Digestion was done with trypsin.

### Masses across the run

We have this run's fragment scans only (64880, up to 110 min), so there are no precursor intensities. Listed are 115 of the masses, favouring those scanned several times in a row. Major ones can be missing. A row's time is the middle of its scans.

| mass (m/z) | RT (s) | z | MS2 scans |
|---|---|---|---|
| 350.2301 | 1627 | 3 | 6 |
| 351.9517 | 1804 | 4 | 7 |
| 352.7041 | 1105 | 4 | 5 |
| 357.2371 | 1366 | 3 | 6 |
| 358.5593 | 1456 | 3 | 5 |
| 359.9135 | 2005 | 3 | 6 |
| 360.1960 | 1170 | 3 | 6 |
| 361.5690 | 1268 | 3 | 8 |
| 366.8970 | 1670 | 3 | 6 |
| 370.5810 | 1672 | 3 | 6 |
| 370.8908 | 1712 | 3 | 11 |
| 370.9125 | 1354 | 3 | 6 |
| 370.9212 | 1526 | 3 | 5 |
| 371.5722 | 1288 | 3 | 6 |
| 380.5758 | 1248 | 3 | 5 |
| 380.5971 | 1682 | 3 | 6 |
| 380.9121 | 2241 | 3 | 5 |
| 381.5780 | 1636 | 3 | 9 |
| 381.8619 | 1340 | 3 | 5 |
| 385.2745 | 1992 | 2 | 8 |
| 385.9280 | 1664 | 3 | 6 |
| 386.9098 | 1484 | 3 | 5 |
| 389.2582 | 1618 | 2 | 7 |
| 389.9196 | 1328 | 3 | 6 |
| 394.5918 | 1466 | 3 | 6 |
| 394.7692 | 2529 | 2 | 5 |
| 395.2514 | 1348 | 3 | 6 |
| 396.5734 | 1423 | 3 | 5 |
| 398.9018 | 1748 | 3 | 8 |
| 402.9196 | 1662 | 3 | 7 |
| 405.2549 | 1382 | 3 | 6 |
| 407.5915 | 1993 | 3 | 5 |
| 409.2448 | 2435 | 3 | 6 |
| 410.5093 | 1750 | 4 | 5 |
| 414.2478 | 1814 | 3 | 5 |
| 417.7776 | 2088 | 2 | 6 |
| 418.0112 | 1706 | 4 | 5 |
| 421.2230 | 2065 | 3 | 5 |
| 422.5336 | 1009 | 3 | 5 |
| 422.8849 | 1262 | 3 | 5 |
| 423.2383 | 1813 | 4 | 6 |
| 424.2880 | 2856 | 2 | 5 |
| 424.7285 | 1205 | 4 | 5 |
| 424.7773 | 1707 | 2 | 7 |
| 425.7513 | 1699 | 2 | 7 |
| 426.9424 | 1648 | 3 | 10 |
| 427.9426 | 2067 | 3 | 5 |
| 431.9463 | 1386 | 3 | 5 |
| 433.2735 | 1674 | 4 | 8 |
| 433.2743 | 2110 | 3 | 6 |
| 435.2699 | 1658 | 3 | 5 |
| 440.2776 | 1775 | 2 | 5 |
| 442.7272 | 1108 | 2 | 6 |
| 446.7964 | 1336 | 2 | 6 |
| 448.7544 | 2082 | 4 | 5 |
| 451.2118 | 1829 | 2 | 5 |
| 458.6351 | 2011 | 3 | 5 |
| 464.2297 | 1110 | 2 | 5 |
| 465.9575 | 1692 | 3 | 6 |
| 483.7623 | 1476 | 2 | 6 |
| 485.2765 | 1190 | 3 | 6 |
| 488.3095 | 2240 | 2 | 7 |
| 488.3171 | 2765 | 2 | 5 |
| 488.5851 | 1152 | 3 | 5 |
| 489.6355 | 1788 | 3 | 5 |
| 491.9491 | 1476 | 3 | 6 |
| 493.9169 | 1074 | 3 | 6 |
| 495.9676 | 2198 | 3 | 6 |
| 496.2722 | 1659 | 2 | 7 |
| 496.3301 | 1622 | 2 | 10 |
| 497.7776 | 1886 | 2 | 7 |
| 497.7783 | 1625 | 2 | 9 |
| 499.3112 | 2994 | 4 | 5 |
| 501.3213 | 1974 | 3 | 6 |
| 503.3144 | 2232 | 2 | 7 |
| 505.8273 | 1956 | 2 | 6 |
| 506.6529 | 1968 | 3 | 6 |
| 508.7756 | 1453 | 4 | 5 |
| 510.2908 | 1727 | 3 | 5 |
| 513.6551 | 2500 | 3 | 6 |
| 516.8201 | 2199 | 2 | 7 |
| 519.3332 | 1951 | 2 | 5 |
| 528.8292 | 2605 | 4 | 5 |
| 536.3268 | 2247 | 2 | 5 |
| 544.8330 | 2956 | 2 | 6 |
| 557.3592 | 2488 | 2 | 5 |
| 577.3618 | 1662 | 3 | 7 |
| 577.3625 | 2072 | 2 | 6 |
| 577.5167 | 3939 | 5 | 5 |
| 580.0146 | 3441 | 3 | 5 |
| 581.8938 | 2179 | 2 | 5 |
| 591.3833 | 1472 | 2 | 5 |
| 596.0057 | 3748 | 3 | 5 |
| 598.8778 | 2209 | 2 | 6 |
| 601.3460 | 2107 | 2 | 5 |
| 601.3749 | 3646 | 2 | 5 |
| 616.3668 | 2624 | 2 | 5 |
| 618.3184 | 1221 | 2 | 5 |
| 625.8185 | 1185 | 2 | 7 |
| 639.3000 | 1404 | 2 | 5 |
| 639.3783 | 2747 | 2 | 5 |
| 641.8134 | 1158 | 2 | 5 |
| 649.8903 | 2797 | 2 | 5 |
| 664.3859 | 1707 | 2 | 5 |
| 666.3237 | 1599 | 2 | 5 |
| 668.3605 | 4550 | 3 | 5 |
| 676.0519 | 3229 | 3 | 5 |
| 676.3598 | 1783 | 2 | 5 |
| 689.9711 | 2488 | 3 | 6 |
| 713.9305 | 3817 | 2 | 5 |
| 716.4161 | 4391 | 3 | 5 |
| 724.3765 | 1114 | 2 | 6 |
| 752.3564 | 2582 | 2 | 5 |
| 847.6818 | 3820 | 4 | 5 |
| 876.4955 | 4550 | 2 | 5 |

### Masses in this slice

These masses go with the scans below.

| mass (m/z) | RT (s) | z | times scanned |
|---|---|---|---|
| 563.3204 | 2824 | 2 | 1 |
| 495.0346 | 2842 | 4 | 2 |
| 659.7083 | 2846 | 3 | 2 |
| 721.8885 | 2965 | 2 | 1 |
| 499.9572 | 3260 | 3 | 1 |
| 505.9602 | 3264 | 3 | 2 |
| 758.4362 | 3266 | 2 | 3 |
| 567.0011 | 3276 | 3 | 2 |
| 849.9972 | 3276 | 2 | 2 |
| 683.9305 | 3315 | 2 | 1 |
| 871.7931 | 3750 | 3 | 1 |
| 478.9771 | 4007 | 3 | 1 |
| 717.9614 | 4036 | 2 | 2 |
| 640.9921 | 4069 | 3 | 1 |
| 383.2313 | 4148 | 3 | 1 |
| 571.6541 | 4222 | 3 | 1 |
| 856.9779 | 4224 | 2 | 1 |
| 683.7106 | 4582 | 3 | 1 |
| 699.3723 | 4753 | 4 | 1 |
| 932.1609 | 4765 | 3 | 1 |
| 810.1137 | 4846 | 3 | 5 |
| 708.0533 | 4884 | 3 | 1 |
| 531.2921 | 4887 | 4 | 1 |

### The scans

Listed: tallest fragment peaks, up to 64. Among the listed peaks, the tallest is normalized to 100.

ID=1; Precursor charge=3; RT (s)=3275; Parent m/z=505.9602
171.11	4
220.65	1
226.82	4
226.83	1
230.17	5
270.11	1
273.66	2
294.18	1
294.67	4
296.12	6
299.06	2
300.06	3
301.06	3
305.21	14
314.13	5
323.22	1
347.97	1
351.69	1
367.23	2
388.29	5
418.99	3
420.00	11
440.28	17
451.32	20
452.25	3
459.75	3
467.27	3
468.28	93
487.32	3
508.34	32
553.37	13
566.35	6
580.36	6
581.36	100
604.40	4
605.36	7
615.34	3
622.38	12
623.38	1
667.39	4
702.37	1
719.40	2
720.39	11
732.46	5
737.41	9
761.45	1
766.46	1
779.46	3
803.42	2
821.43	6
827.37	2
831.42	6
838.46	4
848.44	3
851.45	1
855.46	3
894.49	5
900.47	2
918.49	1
Fragment matches: [(451.32, "y1"), (508.34, "y2"), (622.38, "y3"), (737.41, "y4"), (838.46, "y5"), (468.28, "b1"), (581.36, "b2"), (779.46, "b4"), (894.49, "b5"), (605.36, "y3-NH3"), (719.40, "y4-H2O"), (720.39, "y4-NH3"), (821.43, "y5-NH3"), (918.49, "y6-NH3"), (459.75, "y6-NH3++"), (761.45, "b4-H2O"), (440.28, "a1"), (553.37, "a2"), (296.12, "PTD-H2O internal"), (314.13, "PTD internal"), (305.21, "cleaved tag")]
Best match: (tmtpro)-YLPTDNGK(tmtpro) 99%

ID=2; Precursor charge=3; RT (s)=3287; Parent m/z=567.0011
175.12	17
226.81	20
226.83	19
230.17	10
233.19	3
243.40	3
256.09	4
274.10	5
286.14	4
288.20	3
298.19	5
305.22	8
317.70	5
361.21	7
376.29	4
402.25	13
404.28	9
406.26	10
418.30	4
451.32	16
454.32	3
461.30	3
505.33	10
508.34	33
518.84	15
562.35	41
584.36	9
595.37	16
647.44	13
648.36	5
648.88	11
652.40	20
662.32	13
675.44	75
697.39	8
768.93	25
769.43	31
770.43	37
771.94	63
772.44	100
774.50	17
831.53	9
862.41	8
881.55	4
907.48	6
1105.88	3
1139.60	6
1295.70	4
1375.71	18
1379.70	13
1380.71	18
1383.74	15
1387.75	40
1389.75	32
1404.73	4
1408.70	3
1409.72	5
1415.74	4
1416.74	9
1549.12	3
Fragment matches: [(451.32, "y1"), (508.34, "y2"), (595.37, "y3"), (298.19, "y3++"), (652.40, "y4"), (406.26, "b1"), (505.33, "b2"), (562.35, "b3"), (675.44, "b4"), (774.50, "b5"), (831.53, "b6"), (317.70, "y4-H2O++"), (361.21, "y5-H2O++"), (907.48, "y7-H2O"), (647.44, "a4"), (256.09, "GES-H2O internal"), (274.10, "GES internal"), (286.14, "VGE internal"), (305.22, "cleaved tag")]
Best match: (tmtpro)-TVGLVGESGSGK(tmtpro) 99%

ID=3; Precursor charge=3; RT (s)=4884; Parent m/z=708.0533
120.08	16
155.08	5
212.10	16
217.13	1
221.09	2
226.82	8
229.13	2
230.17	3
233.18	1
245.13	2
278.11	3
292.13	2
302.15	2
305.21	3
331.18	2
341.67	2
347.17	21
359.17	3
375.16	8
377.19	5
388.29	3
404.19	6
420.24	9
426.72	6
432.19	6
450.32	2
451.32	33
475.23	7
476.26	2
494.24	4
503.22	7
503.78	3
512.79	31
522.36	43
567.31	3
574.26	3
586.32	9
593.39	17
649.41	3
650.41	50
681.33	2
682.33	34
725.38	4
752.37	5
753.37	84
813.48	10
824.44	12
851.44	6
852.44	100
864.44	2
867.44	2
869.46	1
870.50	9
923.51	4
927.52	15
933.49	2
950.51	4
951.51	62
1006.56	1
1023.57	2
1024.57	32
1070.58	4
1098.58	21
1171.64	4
Fragment matches: [(451.32, "y1"), (522.36, "y2"), (593.39, "y3"), (650.41, "y4"), (813.48, "y5"), (870.50, "y6"), (927.52, "y7"), (1024.57, "y8"), (512.79, "y8++"), (1171.64, "y9"), (586.32, "y9++"), (420.24, "b1"), (567.31, "b2"), (682.33, "b3"), (753.37, "b4"), (852.44, "b5"), (951.51, "b6"), (1098.58, "b7"), (933.49, "b6-H2O"), (725.38, "a4"), (824.44, "a5"), (923.51, "a6"), (1070.58, "a7"), (155.08, "PG internal"), (212.10, "PGG internal"), (217.13, "FP-CO internal"), (221.09, "GY internal"), (245.13, "FP internal"), (278.11, "GGY internal"), (292.13, "YGA internal"), (302.15, "FPG internal"), (359.17, "FPGG internal"), (375.16, "PGGY internal"), (432.19, "PGGYG internal"), (503.22, "PGGYGA internal"), (120.08, "Imm-F"), (305.21, "cleaved tag")]
Best match: (tmtpro)-DFDAVVFPGGYGAAK(tmtpro) 99%

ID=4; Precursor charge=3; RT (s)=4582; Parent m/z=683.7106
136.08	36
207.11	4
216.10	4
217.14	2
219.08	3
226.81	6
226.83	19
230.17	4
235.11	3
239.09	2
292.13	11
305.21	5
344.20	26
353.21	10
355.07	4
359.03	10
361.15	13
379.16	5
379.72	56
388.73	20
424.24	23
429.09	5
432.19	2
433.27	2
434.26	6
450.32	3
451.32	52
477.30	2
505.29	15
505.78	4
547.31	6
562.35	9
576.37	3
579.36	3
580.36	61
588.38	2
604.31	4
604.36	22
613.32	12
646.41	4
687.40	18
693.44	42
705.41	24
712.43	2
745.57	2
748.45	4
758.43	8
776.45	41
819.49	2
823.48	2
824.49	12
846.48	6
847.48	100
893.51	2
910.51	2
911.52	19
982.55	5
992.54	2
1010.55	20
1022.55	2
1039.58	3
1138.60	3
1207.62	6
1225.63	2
Fragment matches: [(451.32, "y1"), (580.36, "y2"), (693.44, "y3"), (824.49, "y4"), (911.52, "y5"), (1039.58, "y6"), (434.26, "b1"), (505.29, "b2"), (604.36, "b3"), (705.41, "b4"), (776.45, "b5"), (847.48, "b6"), (1010.55, "b7"), (1138.60, "b8"), (1225.63, "b9"), (562.35, "y2-H2O"), (893.51, "y5-H2O"), (1022.55, "y6-NH3"), (687.40, "b4-H2O"), (758.43, "b5-H2O"), (992.54, "b7-H2O"), (1207.62, "b9-H2O"), (477.30, "a2"), (576.37, "a3"), (748.45, "a5"), (819.49, "a6"), (982.55, "a7"), (207.11, "AY-CO internal"), (216.10, "QS internal"), (219.08, "SM internal"), (235.11, "AY internal"), (292.13, "YQ internal"), (361.15, "YQS-H2O internal"), (379.16, "YQS internal"), (136.08, "Imm-Y"), (305.21, "cleaved tag")]
Best match: (tmtpro)-EAVTAAYQSMLEK(tmtpro) 99%

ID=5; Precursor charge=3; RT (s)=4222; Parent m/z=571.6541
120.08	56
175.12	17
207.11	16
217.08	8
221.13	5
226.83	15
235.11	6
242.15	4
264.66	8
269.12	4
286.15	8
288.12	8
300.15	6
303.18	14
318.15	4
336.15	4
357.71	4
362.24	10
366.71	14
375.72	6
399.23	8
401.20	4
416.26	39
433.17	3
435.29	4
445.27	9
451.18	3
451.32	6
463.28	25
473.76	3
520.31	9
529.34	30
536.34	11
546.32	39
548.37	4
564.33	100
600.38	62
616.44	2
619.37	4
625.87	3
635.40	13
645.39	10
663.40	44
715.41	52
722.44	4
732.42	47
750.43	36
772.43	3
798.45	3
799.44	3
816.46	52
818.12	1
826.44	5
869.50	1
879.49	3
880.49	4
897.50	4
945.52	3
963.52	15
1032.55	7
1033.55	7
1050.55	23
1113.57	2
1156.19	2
Fragment matches: [(175.12, "y1"), (303.18, "y2"), (416.26, "y3"), (529.34, "y4"), (600.38, "y5"), (715.41, "y6"), (816.46, "y7"), (963.52, "y8"), (1050.55, "y9"), (362.24, "b1"), (463.28, "b2"), (564.33, "b3"), (663.40, "b4"), (750.43, "b5"), (897.50, "b6"), (1113.57, "b8"), (286.15, "y2-NH3"), (399.23, "y3-NH3"), (798.45, "y7-H2O"), (945.52, "y8-H2O"), (1032.55, "y9-H2O"), (445.27, "b2-H2O"), (546.32, "b3-H2O"), (645.39, "b4-H2O"), (732.42, "b5-H2O"), (879.49, "b6-H2O"), (435.29, "a2"), (536.34, "a3"), (635.40, "a4"), (722.44, "a5"), (869.50, "a6"), (207.11, "SF-CO internal"), (217.08, "TD internal"), (235.11, "SF internal"), (242.15, "IQ internal"), (288.12, "TDA internal"), (300.15, "DAI internal"), (318.15, "SFT-H2O internal"), (336.15, "SFT internal"), (401.20, "TDAI internal"), (451.18, "SFTD internal"), (120.08, "Imm-F"), (1033.55, "y9-H2O isotope")]
Best match: (tmtpro)-GTTVSFTDAIIQR 99%

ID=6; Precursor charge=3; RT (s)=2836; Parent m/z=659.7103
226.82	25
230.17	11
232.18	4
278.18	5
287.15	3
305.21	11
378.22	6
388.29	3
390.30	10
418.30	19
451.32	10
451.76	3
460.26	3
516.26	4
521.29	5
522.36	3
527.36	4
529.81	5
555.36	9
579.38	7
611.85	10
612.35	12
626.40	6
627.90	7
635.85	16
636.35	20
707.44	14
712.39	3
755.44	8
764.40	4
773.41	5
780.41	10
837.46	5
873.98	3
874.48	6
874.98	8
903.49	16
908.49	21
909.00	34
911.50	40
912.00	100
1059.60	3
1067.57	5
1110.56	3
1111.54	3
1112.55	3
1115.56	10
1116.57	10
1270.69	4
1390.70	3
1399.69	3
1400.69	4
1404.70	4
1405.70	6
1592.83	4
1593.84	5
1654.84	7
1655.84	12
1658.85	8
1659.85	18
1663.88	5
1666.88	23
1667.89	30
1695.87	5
Fragment matches: [(451.32, "y1"), (522.36, "y2"), (579.38, "y3"), (707.44, "y4"), (460.26, "y6++"), (611.85, "y8++"), (780.41, "y11++"), (418.30, "b1"), (555.36, "b2"), (278.18, "b2++"), (626.40, "b3"), (755.44, "b4"), (378.22, "b4++"), (451.76, "b5++"), (529.81, "b6++"), (1270.69, "b8"), (635.85, "b8++"), (521.29, "b6-NH3++"), (390.30, "a1"), (527.36, "a2"), (516.26, "FRPD internal"), (305.21, "cleaved tag"), (612.35, "y8++ isotope"), (636.35, "b8++ isotope")]
Best match: (tmtpro)-LHAEFRPDQGAK(tmtpro) 99%

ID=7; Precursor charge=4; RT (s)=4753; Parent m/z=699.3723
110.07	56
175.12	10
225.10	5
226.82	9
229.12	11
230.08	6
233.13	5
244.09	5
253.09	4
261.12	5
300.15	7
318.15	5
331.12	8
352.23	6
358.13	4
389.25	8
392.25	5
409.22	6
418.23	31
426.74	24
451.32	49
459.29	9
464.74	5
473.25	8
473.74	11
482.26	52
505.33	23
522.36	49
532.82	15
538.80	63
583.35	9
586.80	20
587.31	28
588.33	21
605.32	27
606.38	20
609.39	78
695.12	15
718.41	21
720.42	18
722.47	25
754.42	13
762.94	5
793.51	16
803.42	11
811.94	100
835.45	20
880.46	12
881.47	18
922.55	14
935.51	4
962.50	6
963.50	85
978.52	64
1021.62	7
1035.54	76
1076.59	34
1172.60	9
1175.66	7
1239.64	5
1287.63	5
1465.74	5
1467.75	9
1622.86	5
Fragment matches: [(175.12, "y1"), (389.25, "y3"), (605.32, "y5"), (718.41, "y6"), (881.47, "y7"), (978.52, "y8"), (1035.54, "y9"), (1172.60, "y10"), (586.80, "y10++"), (1287.63, "y11"), (352.23, "b3++"), (459.29, "b5++"), (532.82, "b6++"), (583.35, "b7++"), (754.42, "b10++"), (1622.86, "b11"), (811.94, "b11++"), (880.46, "b12++"), (587.31, "b12+++"), (803.42, "b11-NH3++"), (695.12, "precursor-NH3++++"), (225.10, "DH-CO internal"), (229.12, "DL internal"), (230.08, "ND internal"), (233.13, "PY-CO internal"), (253.09, "DH internal"), (261.12, "PY internal"), (318.15, "GPY internal"), (331.12, "TND internal"), (110.07, "Imm-H")]
Best match: (tmtpro)-RIETLFTNDLDHGPYISETLR 99%
Likely also present: (tmtpro)-SLTNDQIVEALSAK(tmtpro) (3+, m/z 699.74): y1 451.32, b2 505.33, y2 522.36, b3 606.38, y3 609.39, b4 720.42, y4 722.47, y5 793.51, b5 835.45, y6 922.55, b6 963.50, y7 1021.62, b7 1076.59, b8 1175.66

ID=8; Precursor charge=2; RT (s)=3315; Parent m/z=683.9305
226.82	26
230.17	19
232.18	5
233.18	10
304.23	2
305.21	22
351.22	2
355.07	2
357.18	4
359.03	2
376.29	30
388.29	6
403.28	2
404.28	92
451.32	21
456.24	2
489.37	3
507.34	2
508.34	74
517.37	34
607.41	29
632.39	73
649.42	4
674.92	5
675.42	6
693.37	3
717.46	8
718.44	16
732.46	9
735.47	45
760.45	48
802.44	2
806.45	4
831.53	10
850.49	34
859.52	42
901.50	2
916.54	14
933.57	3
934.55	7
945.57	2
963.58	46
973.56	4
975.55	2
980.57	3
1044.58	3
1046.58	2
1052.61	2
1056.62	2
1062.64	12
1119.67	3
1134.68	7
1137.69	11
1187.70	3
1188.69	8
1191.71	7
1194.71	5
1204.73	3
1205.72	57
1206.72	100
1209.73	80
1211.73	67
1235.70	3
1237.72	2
Fragment matches: [(451.32, "y1"), (508.34, "y2"), (607.41, "y3"), (735.47, "y4"), (850.49, "y5"), (963.58, "y6"), (404.28, "b1"), (517.37, "b2"), (632.39, "b3"), (760.45, "b4"), (859.52, "b5"), (916.54, "b6"), (717.46, "y4-H2O"), (718.44, "y4-NH3"), (945.57, "y6-H2O"), (376.29, "a1"), (489.37, "a2"), (732.46, "a4"), (831.53, "a5"), (674.92, "precursor-H2O++"), (675.42, "precursor-NH3++"), (357.18, "IDQ internal"), (456.24, "IDQV internal"), (305.21, "cleaved tag")]
Best match: (tmtpro)-VIDQVGK(tmtpro) 99%

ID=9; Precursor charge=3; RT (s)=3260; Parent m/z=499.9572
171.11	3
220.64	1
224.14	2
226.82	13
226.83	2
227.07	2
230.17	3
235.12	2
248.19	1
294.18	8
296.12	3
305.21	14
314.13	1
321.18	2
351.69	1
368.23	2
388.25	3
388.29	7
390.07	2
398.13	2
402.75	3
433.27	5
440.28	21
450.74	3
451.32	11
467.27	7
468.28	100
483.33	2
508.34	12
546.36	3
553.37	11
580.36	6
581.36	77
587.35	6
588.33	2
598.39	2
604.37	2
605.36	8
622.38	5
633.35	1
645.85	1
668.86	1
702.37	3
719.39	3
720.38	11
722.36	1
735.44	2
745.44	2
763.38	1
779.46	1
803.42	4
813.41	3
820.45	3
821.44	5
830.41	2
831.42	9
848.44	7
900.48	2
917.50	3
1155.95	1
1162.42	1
Relative to scan 1, this peptide measures about 18.01 Da lighter. The peaks in common include scan 1's b1, b2, b4, y1, y2 and y3. Shifted by that mass: that scan's y4 to 719.39, y5 to 820.45.
Fragment matches: [(451.32, "y1"), (508.34, "y2"), (622.38, "y3"), (719.39, "y4"), (820.45, "y5"), (917.50, "y6"), (468.28, "b1"), (581.36, "b2"), (779.46, "b4"), (604.37, "y3-H2O"), (605.36, "y3-NH3"), (702.37, "y4-NH3"), (351.69, "y4-NH3++"), (803.42, "y5-NH3"), (900.48, "y6-NH3"), (450.74, "y6-NH3++"), (440.28, "a1"), (553.37, "a2"), (296.12, "PTD(-h2o) internal"), (305.21, "cleaved tag")]
Best match: (tmtpro)-YLPTD(-h2o)NGK(tmtpro) 85%

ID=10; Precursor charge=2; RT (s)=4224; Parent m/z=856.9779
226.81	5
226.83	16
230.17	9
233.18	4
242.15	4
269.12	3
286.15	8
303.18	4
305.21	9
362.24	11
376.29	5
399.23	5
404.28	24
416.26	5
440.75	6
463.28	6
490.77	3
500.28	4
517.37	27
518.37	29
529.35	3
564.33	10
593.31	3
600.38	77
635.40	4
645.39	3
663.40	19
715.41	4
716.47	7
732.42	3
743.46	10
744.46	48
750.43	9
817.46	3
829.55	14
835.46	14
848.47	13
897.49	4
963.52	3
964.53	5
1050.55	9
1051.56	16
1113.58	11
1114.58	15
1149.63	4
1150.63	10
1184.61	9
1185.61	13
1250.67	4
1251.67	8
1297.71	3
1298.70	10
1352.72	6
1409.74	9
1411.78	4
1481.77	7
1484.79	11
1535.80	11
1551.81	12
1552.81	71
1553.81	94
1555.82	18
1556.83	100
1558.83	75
Same neutral mass as scan 5, at another charge and at about the same time. Recurring here: that scan's b8, y2, y3, y4, y5, y6, y8 and y9.
Fragment matches: [(303.18, "y2"), (416.26, "y3"), (529.35, "y4"), (600.38, "y5"), (715.41, "y6"), (963.52, "y8"), (1050.55, "y9"), (1149.63, "y10"), (1250.67, "y11"), (362.24, "b1"), (463.28, "b2"), (564.33, "b3"), (663.40, "b4"), (750.43, "b5"), (897.49, "b6"), (1113.58, "b8"), (1184.61, "b9"), (1297.71, "b10"), (286.15, "y2-NH3"), (399.23, "y3-NH3"), (645.39, "b4-H2O"), (732.42, "b5-H2O"), (635.40, "a4"), (848.47, "precursor-NH3++"), (305.21, "cleaved tag"), (1185.61, "b9 isotope")]
Best match: (tmtpro)-GTTVSFTDAIIQR 99%

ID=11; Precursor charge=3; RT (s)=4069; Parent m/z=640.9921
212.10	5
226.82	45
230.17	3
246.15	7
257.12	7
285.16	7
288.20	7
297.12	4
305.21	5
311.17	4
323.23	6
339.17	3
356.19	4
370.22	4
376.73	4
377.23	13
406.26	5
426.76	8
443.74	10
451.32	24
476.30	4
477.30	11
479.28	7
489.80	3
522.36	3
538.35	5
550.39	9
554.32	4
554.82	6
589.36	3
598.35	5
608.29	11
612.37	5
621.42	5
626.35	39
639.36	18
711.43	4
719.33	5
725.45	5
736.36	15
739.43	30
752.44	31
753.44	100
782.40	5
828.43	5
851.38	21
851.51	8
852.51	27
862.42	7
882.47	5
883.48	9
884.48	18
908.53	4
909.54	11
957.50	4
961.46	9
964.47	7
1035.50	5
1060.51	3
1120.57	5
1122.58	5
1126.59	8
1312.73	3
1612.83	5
Fragment matches: [(608.29, "y6"), (736.36, "y7"), (851.38, "y8"), (964.47, "y9"), (1035.50, "y10"), (479.28, "b2"), (626.35, "b3"), (739.43, "b4"), (957.50, "b6"), (719.33, "y7-NH3"), (598.35, "a3"), (711.43, "a4"), (305.21, "cleaved tag")]
Best match: (tmtpro)-SSFIM(ox)AIDQGTTSSR 99%

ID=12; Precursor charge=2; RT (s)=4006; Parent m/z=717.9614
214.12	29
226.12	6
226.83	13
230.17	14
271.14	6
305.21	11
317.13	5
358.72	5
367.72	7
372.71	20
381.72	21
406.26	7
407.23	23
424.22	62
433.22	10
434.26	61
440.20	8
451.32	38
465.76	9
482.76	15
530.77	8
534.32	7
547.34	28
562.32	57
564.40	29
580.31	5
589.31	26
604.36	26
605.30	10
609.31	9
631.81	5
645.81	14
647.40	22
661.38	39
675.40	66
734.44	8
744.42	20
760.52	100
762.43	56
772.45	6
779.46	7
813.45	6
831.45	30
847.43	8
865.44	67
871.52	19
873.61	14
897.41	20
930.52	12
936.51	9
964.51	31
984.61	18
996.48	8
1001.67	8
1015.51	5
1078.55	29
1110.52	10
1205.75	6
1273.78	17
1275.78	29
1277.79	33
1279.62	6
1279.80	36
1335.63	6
Fragment matches: [(451.32, "y1"), (564.40, "y2"), (760.52, "y4"), (873.61, "y5"), (1001.67, "y6"), (434.26, "b1"), (562.32, "b2"), (675.40, "b3"), (772.45, "b4"), (871.52, "b5"), (984.61, "b6"), (406.26, "a1"), (534.32, "a2"), (647.40, "a3"), (305.21, "cleaved tag")]
Best match: (tmtpro)-EQLPVLK(tmtpro) 90%

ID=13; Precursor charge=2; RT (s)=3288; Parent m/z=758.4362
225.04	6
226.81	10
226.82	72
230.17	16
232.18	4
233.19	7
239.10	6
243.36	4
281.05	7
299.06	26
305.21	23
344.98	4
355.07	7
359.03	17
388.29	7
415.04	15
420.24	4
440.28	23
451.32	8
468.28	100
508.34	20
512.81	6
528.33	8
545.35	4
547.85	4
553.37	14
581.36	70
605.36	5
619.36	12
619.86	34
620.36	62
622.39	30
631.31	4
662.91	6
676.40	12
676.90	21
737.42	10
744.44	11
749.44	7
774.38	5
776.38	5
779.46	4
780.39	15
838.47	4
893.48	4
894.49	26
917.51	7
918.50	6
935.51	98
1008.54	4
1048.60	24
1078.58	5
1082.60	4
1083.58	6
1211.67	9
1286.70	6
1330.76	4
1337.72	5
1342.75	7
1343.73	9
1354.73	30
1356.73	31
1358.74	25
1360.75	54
The same neutral mass as scan 1, in a different charge state and at about the same time. Shared peaks include that scan's b2, b4, b5, y1, y2, y3, y4 and y5.
Fragment matches: [(451.32, "y1"), (508.34, "y2"), (622.39, "y3"), (737.42, "y4"), (838.47, "y5"), (935.51, "y6"), (1048.60, "y7"), (468.28, "b1"), (581.36, "b2"), (779.46, "b4"), (894.49, "b5"), (1008.54, "b6"), (605.36, "y3-NH3"), (917.51, "y6-H2O"), (918.50, "y6-NH3"), (440.28, "a1"), (553.37, "a2"), (749.44, "precursor-H2O++"), (305.21, "cleaved tag")]
Best match: (tmtpro)-YLPTDNGK(tmtpro) 99%

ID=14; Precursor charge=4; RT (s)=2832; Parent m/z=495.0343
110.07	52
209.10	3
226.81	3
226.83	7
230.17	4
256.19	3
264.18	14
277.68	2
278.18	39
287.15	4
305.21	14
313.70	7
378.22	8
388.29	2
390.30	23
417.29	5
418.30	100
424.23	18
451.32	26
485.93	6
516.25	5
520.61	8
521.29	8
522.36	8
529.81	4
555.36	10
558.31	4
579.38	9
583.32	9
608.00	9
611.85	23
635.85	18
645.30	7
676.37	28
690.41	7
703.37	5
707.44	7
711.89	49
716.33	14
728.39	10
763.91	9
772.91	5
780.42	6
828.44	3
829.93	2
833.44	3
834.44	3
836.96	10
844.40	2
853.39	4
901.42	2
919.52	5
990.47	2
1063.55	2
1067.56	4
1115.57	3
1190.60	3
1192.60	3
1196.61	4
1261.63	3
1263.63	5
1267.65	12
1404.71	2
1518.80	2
Same neutral mass as scan 6, at another charge and at about the same time. The peaks in common include scan 6's b6++, b8++, y1, y2, y3, y4, y8++ and y11++.
Fragment matches: [(451.32, "y1"), (522.36, "y2"), (579.38, "y3"), (707.44, "y4"), (919.52, "y6"), (611.85, "y8++"), (676.37, "y9++"), (711.89, "y10++"), (780.42, "y11++"), (520.61, "y11+++"), (418.30, "b1"), (555.36, "b2"), (278.18, "b2++"), (313.70, "b3++"), (378.22, "b4++"), (529.81, "b6++"), (635.85, "b8++"), (424.23, "b8+++"), (728.39, "b10++"), (485.93, "b10+++"), (763.91, "b11++"), (690.41, "y4-NH3"), (521.29, "b6-NH3++"), (390.30, "a1"), (209.10, "HA internal"), (516.25, "FRPD internal"), (110.07, "Imm-H"), (305.21, "cleaved tag")]
Best match: (tmtpro)-LHAEFRPDQGAK(tmtpro) 99%

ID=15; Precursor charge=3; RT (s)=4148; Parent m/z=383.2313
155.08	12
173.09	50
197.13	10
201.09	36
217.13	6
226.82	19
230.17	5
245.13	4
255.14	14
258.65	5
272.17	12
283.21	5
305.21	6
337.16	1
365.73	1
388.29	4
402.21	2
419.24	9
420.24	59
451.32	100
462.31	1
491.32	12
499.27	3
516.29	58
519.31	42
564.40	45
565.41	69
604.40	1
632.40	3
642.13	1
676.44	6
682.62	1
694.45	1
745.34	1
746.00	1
Fragment matches: [(272.17, "y2"), (419.24, "y3"), (516.29, "y4"), (258.65, "y4++"), (420.24, "b1"), (519.31, "b2"), (632.40, "b3"), (255.14, "y2-NH3"), (402.21, "y3-NH3"), (499.27, "y4-NH3"), (491.32, "a2"), (604.40, "a3"), (305.21, "cleaved tag")]
Best match: (tmtpro)-DVIPFPR 98%

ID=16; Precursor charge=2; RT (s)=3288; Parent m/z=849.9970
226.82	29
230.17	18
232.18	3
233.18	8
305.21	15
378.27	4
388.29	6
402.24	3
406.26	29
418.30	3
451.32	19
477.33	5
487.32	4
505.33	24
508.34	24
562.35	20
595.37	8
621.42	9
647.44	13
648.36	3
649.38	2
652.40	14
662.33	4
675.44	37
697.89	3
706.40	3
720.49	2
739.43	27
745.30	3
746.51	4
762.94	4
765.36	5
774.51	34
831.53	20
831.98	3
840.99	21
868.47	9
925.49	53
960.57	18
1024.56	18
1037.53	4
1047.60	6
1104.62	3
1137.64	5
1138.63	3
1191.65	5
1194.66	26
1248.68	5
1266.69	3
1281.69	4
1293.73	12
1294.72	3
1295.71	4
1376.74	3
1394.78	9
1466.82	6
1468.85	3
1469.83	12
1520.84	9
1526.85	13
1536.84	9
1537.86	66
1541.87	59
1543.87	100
The same neutral mass as scan 2, at another charge and at about the same time. Shared peaks include scan 2's b3, b4, b5, b6, y1, y2, y3 and y4.
Fragment matches: [(451.32, "y1"), (508.34, "y2"), (595.37, "y3"), (652.40, "y4"), (739.43, "y5"), (868.47, "y6"), (925.49, "y7"), (1024.56, "y8"), (1137.64, "y9"), (1194.66, "y10"), (1293.73, "y11"), (406.26, "b1"), (505.33, "b2"), (562.35, "b3"), (675.44, "b4"), (774.51, "b5"), (831.53, "b6"), (960.57, "b7"), (1047.60, "b8"), (1104.62, "b9"), (1191.65, "b10"), (1248.68, "b11"), (487.32, "b2-H2O"), (378.27, "a1"), (477.33, "a2"), (647.44, "a4"), (746.51, "a5"), (840.99, "precursor-H2O++"), (305.21, "cleaved tag")]
Best match: (tmtpro)-TVGLVGESGSGK(tmtpro) 99%

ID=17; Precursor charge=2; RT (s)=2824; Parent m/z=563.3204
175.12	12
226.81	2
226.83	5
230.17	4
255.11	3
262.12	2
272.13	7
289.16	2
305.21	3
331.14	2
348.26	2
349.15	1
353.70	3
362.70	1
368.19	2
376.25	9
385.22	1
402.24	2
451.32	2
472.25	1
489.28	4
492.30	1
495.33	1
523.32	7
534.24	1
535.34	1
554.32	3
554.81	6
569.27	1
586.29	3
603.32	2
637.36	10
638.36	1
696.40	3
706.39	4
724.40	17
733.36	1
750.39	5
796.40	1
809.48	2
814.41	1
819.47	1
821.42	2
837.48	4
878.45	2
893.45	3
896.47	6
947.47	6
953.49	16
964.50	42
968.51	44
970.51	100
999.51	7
Fragment matches: [(175.12, "y1"), (289.16, "y2"), (402.24, "y3"), (489.28, "y4"), (603.32, "y5"), (750.39, "y6"), (376.25, "b1"), (523.32, "b2"), (637.36, "b3"), (724.40, "b4"), (837.48, "b5"), (272.13, "y2-NH3"), (385.22, "y3-NH3"), (472.25, "y4-NH3"), (586.29, "y5-NH3"), (733.36, "y6-NH3"), (706.39, "b4-H2O"), (819.47, "b5-H2O"), (348.26, "a1"), (495.33, "a2"), (696.40, "a4"), (809.48, "a5"), (554.32, "precursor-H2O++"), (554.81, "precursor-NH3++"), (331.14, "FNS-H2O internal"), (349.15, "FNS internal"), (305.21, "cleaved tag")]
Best match: (tmtpro)-AFNSLNR 99%

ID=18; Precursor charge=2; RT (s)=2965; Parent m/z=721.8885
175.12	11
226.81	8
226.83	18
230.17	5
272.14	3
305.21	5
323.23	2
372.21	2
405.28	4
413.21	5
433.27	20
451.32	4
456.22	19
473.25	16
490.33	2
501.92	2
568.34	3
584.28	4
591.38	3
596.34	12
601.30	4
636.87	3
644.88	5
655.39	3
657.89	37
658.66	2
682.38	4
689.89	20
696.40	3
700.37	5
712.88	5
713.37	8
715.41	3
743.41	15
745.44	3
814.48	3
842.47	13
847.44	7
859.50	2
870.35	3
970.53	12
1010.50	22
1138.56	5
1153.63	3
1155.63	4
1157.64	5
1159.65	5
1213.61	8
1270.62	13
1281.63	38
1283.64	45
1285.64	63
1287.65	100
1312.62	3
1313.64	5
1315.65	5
Fragment matches: [(175.12, "y1"), (473.25, "y4"), (601.30, "y5"), (700.37, "y6"), (847.44, "y7"), (1010.50, "y8"), (433.27, "b1"), (596.34, "b2"), (743.41, "b3"), (842.47, "b4"), (970.53, "b5"), (272.14, "y2-NH3"), (456.22, "y4-NH3"), (584.28, "y5-NH3"), (405.28, "a1"), (568.34, "a2"), (715.41, "a3"), (814.48, "a4"), (712.88, "precursor-H2O++"), (713.37, "precursor-NH3++"), (305.21, "cleaved tag")]
Best match: (tmtpro)-QYFVQPSNR 99%

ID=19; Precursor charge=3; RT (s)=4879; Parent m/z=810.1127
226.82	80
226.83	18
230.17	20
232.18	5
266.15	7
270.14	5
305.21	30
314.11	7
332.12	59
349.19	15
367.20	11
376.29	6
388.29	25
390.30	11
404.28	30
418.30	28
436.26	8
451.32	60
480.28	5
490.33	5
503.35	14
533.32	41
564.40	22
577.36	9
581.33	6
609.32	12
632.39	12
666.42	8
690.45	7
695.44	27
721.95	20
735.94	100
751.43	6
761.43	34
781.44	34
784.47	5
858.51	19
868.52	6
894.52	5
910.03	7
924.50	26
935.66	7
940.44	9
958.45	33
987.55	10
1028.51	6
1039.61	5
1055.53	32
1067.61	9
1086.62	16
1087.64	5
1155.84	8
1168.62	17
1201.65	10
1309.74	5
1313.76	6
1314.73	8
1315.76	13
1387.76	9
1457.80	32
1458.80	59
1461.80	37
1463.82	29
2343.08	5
Fragment matches: nothing assigned
Best match: no reliable match
Seems to contain ions of: (tmtpro)-LDVEYMIK(tmtpro) (2+, m/z 809.97): y1 451.32, b2 533.32, y2 564.40, b3 632.39, y3 695.44, y4 858.51, b5 924.50, y5 987.55, y6 1086.62, b7 1168.62, y7 1201.65

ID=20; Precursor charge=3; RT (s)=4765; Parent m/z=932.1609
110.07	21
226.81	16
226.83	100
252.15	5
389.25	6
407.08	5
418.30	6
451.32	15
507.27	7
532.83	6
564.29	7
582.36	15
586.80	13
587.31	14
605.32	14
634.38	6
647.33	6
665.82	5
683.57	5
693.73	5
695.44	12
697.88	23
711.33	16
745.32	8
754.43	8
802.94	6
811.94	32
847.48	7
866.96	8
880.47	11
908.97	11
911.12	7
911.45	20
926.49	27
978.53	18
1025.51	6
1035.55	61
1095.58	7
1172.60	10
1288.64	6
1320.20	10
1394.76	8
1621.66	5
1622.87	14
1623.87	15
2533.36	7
The same neutral mass as scan 7, at another charge and at about the same time. Recurring here: scan 7's b11++, b12++, y3, y5, y8, y9, y10 and y10++.
Fragment matches: [(389.25, "y3"), (605.32, "y5"), (978.53, "y8"), (1035.55, "y9"), (1172.60, "y10"), (586.80, "y10++"), (532.83, "b6++"), (1394.76, "b9"), (697.88, "b9++"), (754.43, "b10++"), (1622.87, "b11"), (811.94, "b11++"), (880.47, "b12++"), (908.97, "b13++"), (1095.58, "b16++"), (587.31, "y5-H2O"), (802.94, "b11-H2O++"), (926.49, "precursor-NH3+++"), (110.07, "Imm-H"), (1623.87, "b11 isotope")]
Best match: (tmtpro)-RIETLFTNDLDHGPYISETLR 90%

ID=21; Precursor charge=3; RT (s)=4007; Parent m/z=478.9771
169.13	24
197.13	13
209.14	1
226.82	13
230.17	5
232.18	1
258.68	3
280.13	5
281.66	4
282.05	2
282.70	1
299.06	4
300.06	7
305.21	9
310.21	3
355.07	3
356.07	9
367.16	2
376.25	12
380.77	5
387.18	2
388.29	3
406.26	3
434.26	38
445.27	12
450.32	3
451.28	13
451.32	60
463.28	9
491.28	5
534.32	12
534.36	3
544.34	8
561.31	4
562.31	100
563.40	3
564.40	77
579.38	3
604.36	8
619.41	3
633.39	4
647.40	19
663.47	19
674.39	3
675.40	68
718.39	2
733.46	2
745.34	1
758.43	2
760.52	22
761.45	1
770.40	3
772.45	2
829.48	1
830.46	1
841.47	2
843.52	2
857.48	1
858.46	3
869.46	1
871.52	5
Same neutral mass as scan 12, at another charge and at about the same time. The peaks in common include scan 12's b1, b2, b3, b4, b5, y1, y2 and y4.
Fragment matches: [(451.32, "y1"), (564.40, "y2"), (282.70, "y2++"), (663.47, "y3"), (760.52, "y4"), (380.77, "y4++"), (434.26, "b1"), (562.31, "b2"), (675.40, "b3"), (772.45, "b4"), (871.52, "b5"), (406.26, "a1"), (534.32, "a2"), (647.40, "a3"), (843.52, "a5"), (169.13, "PV-CO internal"), (197.13, "PV internal"), (310.21, "LPV internal"), (305.21, "cleaved tag")]
Best match: (tmtpro)-EQLPVLK(tmtpro) 98%

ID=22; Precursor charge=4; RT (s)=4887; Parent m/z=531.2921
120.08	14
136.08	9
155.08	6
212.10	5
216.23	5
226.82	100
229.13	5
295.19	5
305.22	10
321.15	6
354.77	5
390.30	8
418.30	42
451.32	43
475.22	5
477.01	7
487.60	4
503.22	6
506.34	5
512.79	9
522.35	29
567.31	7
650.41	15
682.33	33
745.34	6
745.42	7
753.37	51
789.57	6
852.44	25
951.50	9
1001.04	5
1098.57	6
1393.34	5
The same neutral mass as scan 3, in a different charge state and at about the same time. Shared peaks include that scan's b4, b5, b6, b7, y1, y2, y4 and y8++.
Fragment matches: [(451.32, "y1"), (522.35, "y2"), (650.41, "y4"), (512.79, "y8++"), (567.31, "b2"), (682.33, "b3"), (753.37, "b4"), (852.44, "b5"), (951.50, "b6"), (1098.57, "b7"), (155.08, "PG internal"), (212.10, "PGG internal"), (503.22, "PGGYGA internal"), (120.08, "Imm-F"), (136.08, "Imm-Y"), (305.22, "cleaved tag")]
Best match: (tmtpro)-DFDAVVFPGGYGAAK(tmtpro) 99%

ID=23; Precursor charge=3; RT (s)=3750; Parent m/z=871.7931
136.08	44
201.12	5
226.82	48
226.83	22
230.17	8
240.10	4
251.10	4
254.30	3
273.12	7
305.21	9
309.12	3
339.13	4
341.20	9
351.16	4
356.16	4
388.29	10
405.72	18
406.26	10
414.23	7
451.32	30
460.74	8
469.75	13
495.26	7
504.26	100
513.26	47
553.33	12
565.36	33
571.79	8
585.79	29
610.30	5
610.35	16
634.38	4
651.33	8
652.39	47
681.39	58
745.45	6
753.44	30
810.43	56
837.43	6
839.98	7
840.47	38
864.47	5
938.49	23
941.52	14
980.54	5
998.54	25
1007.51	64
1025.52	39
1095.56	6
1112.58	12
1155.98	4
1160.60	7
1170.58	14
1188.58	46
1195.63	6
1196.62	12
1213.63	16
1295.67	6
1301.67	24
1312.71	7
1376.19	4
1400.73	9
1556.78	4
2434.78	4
Fragment matches: [(451.32, "y1"), (565.36, "y2"), (652.39, "y3"), (753.44, "y4"), (840.47, "y5"), (941.52, "y6"), (998.54, "y7"), (1112.58, "y8"), (1213.63, "y9"), (1312.71, "y10"), (406.26, "b1"), (553.33, "b2"), (610.35, "b3"), (681.39, "b4"), (810.43, "b5"), (938.49, "b6"), (1025.52, "b7"), (1188.58, "b8"), (1301.67, "b9"), (1400.73, "b10"), (634.38, "y3-H2O"), (980.54, "y7-H2O"), (1095.56, "y8-NH3"), (1195.63, "y9-H2O"), (1295.67, "y10-NH3"), (1007.51, "b7-H2O"), (1170.58, "b8-H2O"), (1160.60, "a8"), (201.12, "VT internal"), (251.10, "SY internal"), (273.12, "TNG internal"), (136.08, "Imm-Y"), (305.21, "cleaved tag")]
Best match: (tmtpro)-TFGAEQSYIVTNGTSTSNK(tmtpro) 99%

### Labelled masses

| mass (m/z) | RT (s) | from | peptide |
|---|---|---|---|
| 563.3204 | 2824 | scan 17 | (tmtpro)-AFNSLNR |
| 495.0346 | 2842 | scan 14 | (tmtpro)-LHAEFRPDQGAK(tmtpro) |
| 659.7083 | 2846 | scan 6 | (tmtpro)-LHAEFRPDQGAK(tmtpro) |
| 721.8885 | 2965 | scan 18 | (tmtpro)-QYFVQPSNR |
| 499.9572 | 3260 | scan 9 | (tmtpro)-YLPTD(-h2o)NGK(tmtpro) |
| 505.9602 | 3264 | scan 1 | (tmtpro)-YLPTDNGK(tmtpro) |
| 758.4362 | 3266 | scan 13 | (tmtpro)-YLPTDNGK(tmtpro) |
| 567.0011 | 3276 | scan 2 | (tmtpro)-TVGLVGESGSGK(tmtpro) |
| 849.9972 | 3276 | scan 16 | (tmtpro)-TVGLVGESGSGK(tmtpro) |
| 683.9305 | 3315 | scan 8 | (tmtpro)-VIDQVGK(tmtpro) |
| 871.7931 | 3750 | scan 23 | (tmtpro)-TFGAEQSYIVTNGTSTSNK(tmtpro) |
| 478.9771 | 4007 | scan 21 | (tmtpro)-EQLPVLK(tmtpro) |
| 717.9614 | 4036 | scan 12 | (tmtpro)-EQLPVLK(tmtpro) |
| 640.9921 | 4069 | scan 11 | (tmtpro)-SSFIM(ox)AIDQGTTSSR |
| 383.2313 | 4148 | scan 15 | (tmtpro)-DVIPFPR |
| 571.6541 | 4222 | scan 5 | (tmtpro)-GTTVSFTDAIIQR |
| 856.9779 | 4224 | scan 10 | (tmtpro)-GTTVSFTDAIIQR |
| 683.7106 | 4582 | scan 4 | (tmtpro)-EAVTAAYQSMLEK(tmtpro) |
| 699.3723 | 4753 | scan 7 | (tmtpro)-RIETLFTNDLDHGPYISETLR |
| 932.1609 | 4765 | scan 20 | (tmtpro)-RIETLFTNDLDHGPYISETLR |
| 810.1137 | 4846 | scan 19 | unassigned |
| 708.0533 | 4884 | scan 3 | (tmtpro)-DFDAVVFPGGYGAAK(tmtpro) |
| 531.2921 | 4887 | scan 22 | (tmtpro)-DFDAVVFPGGYGAAK(tmtpro) |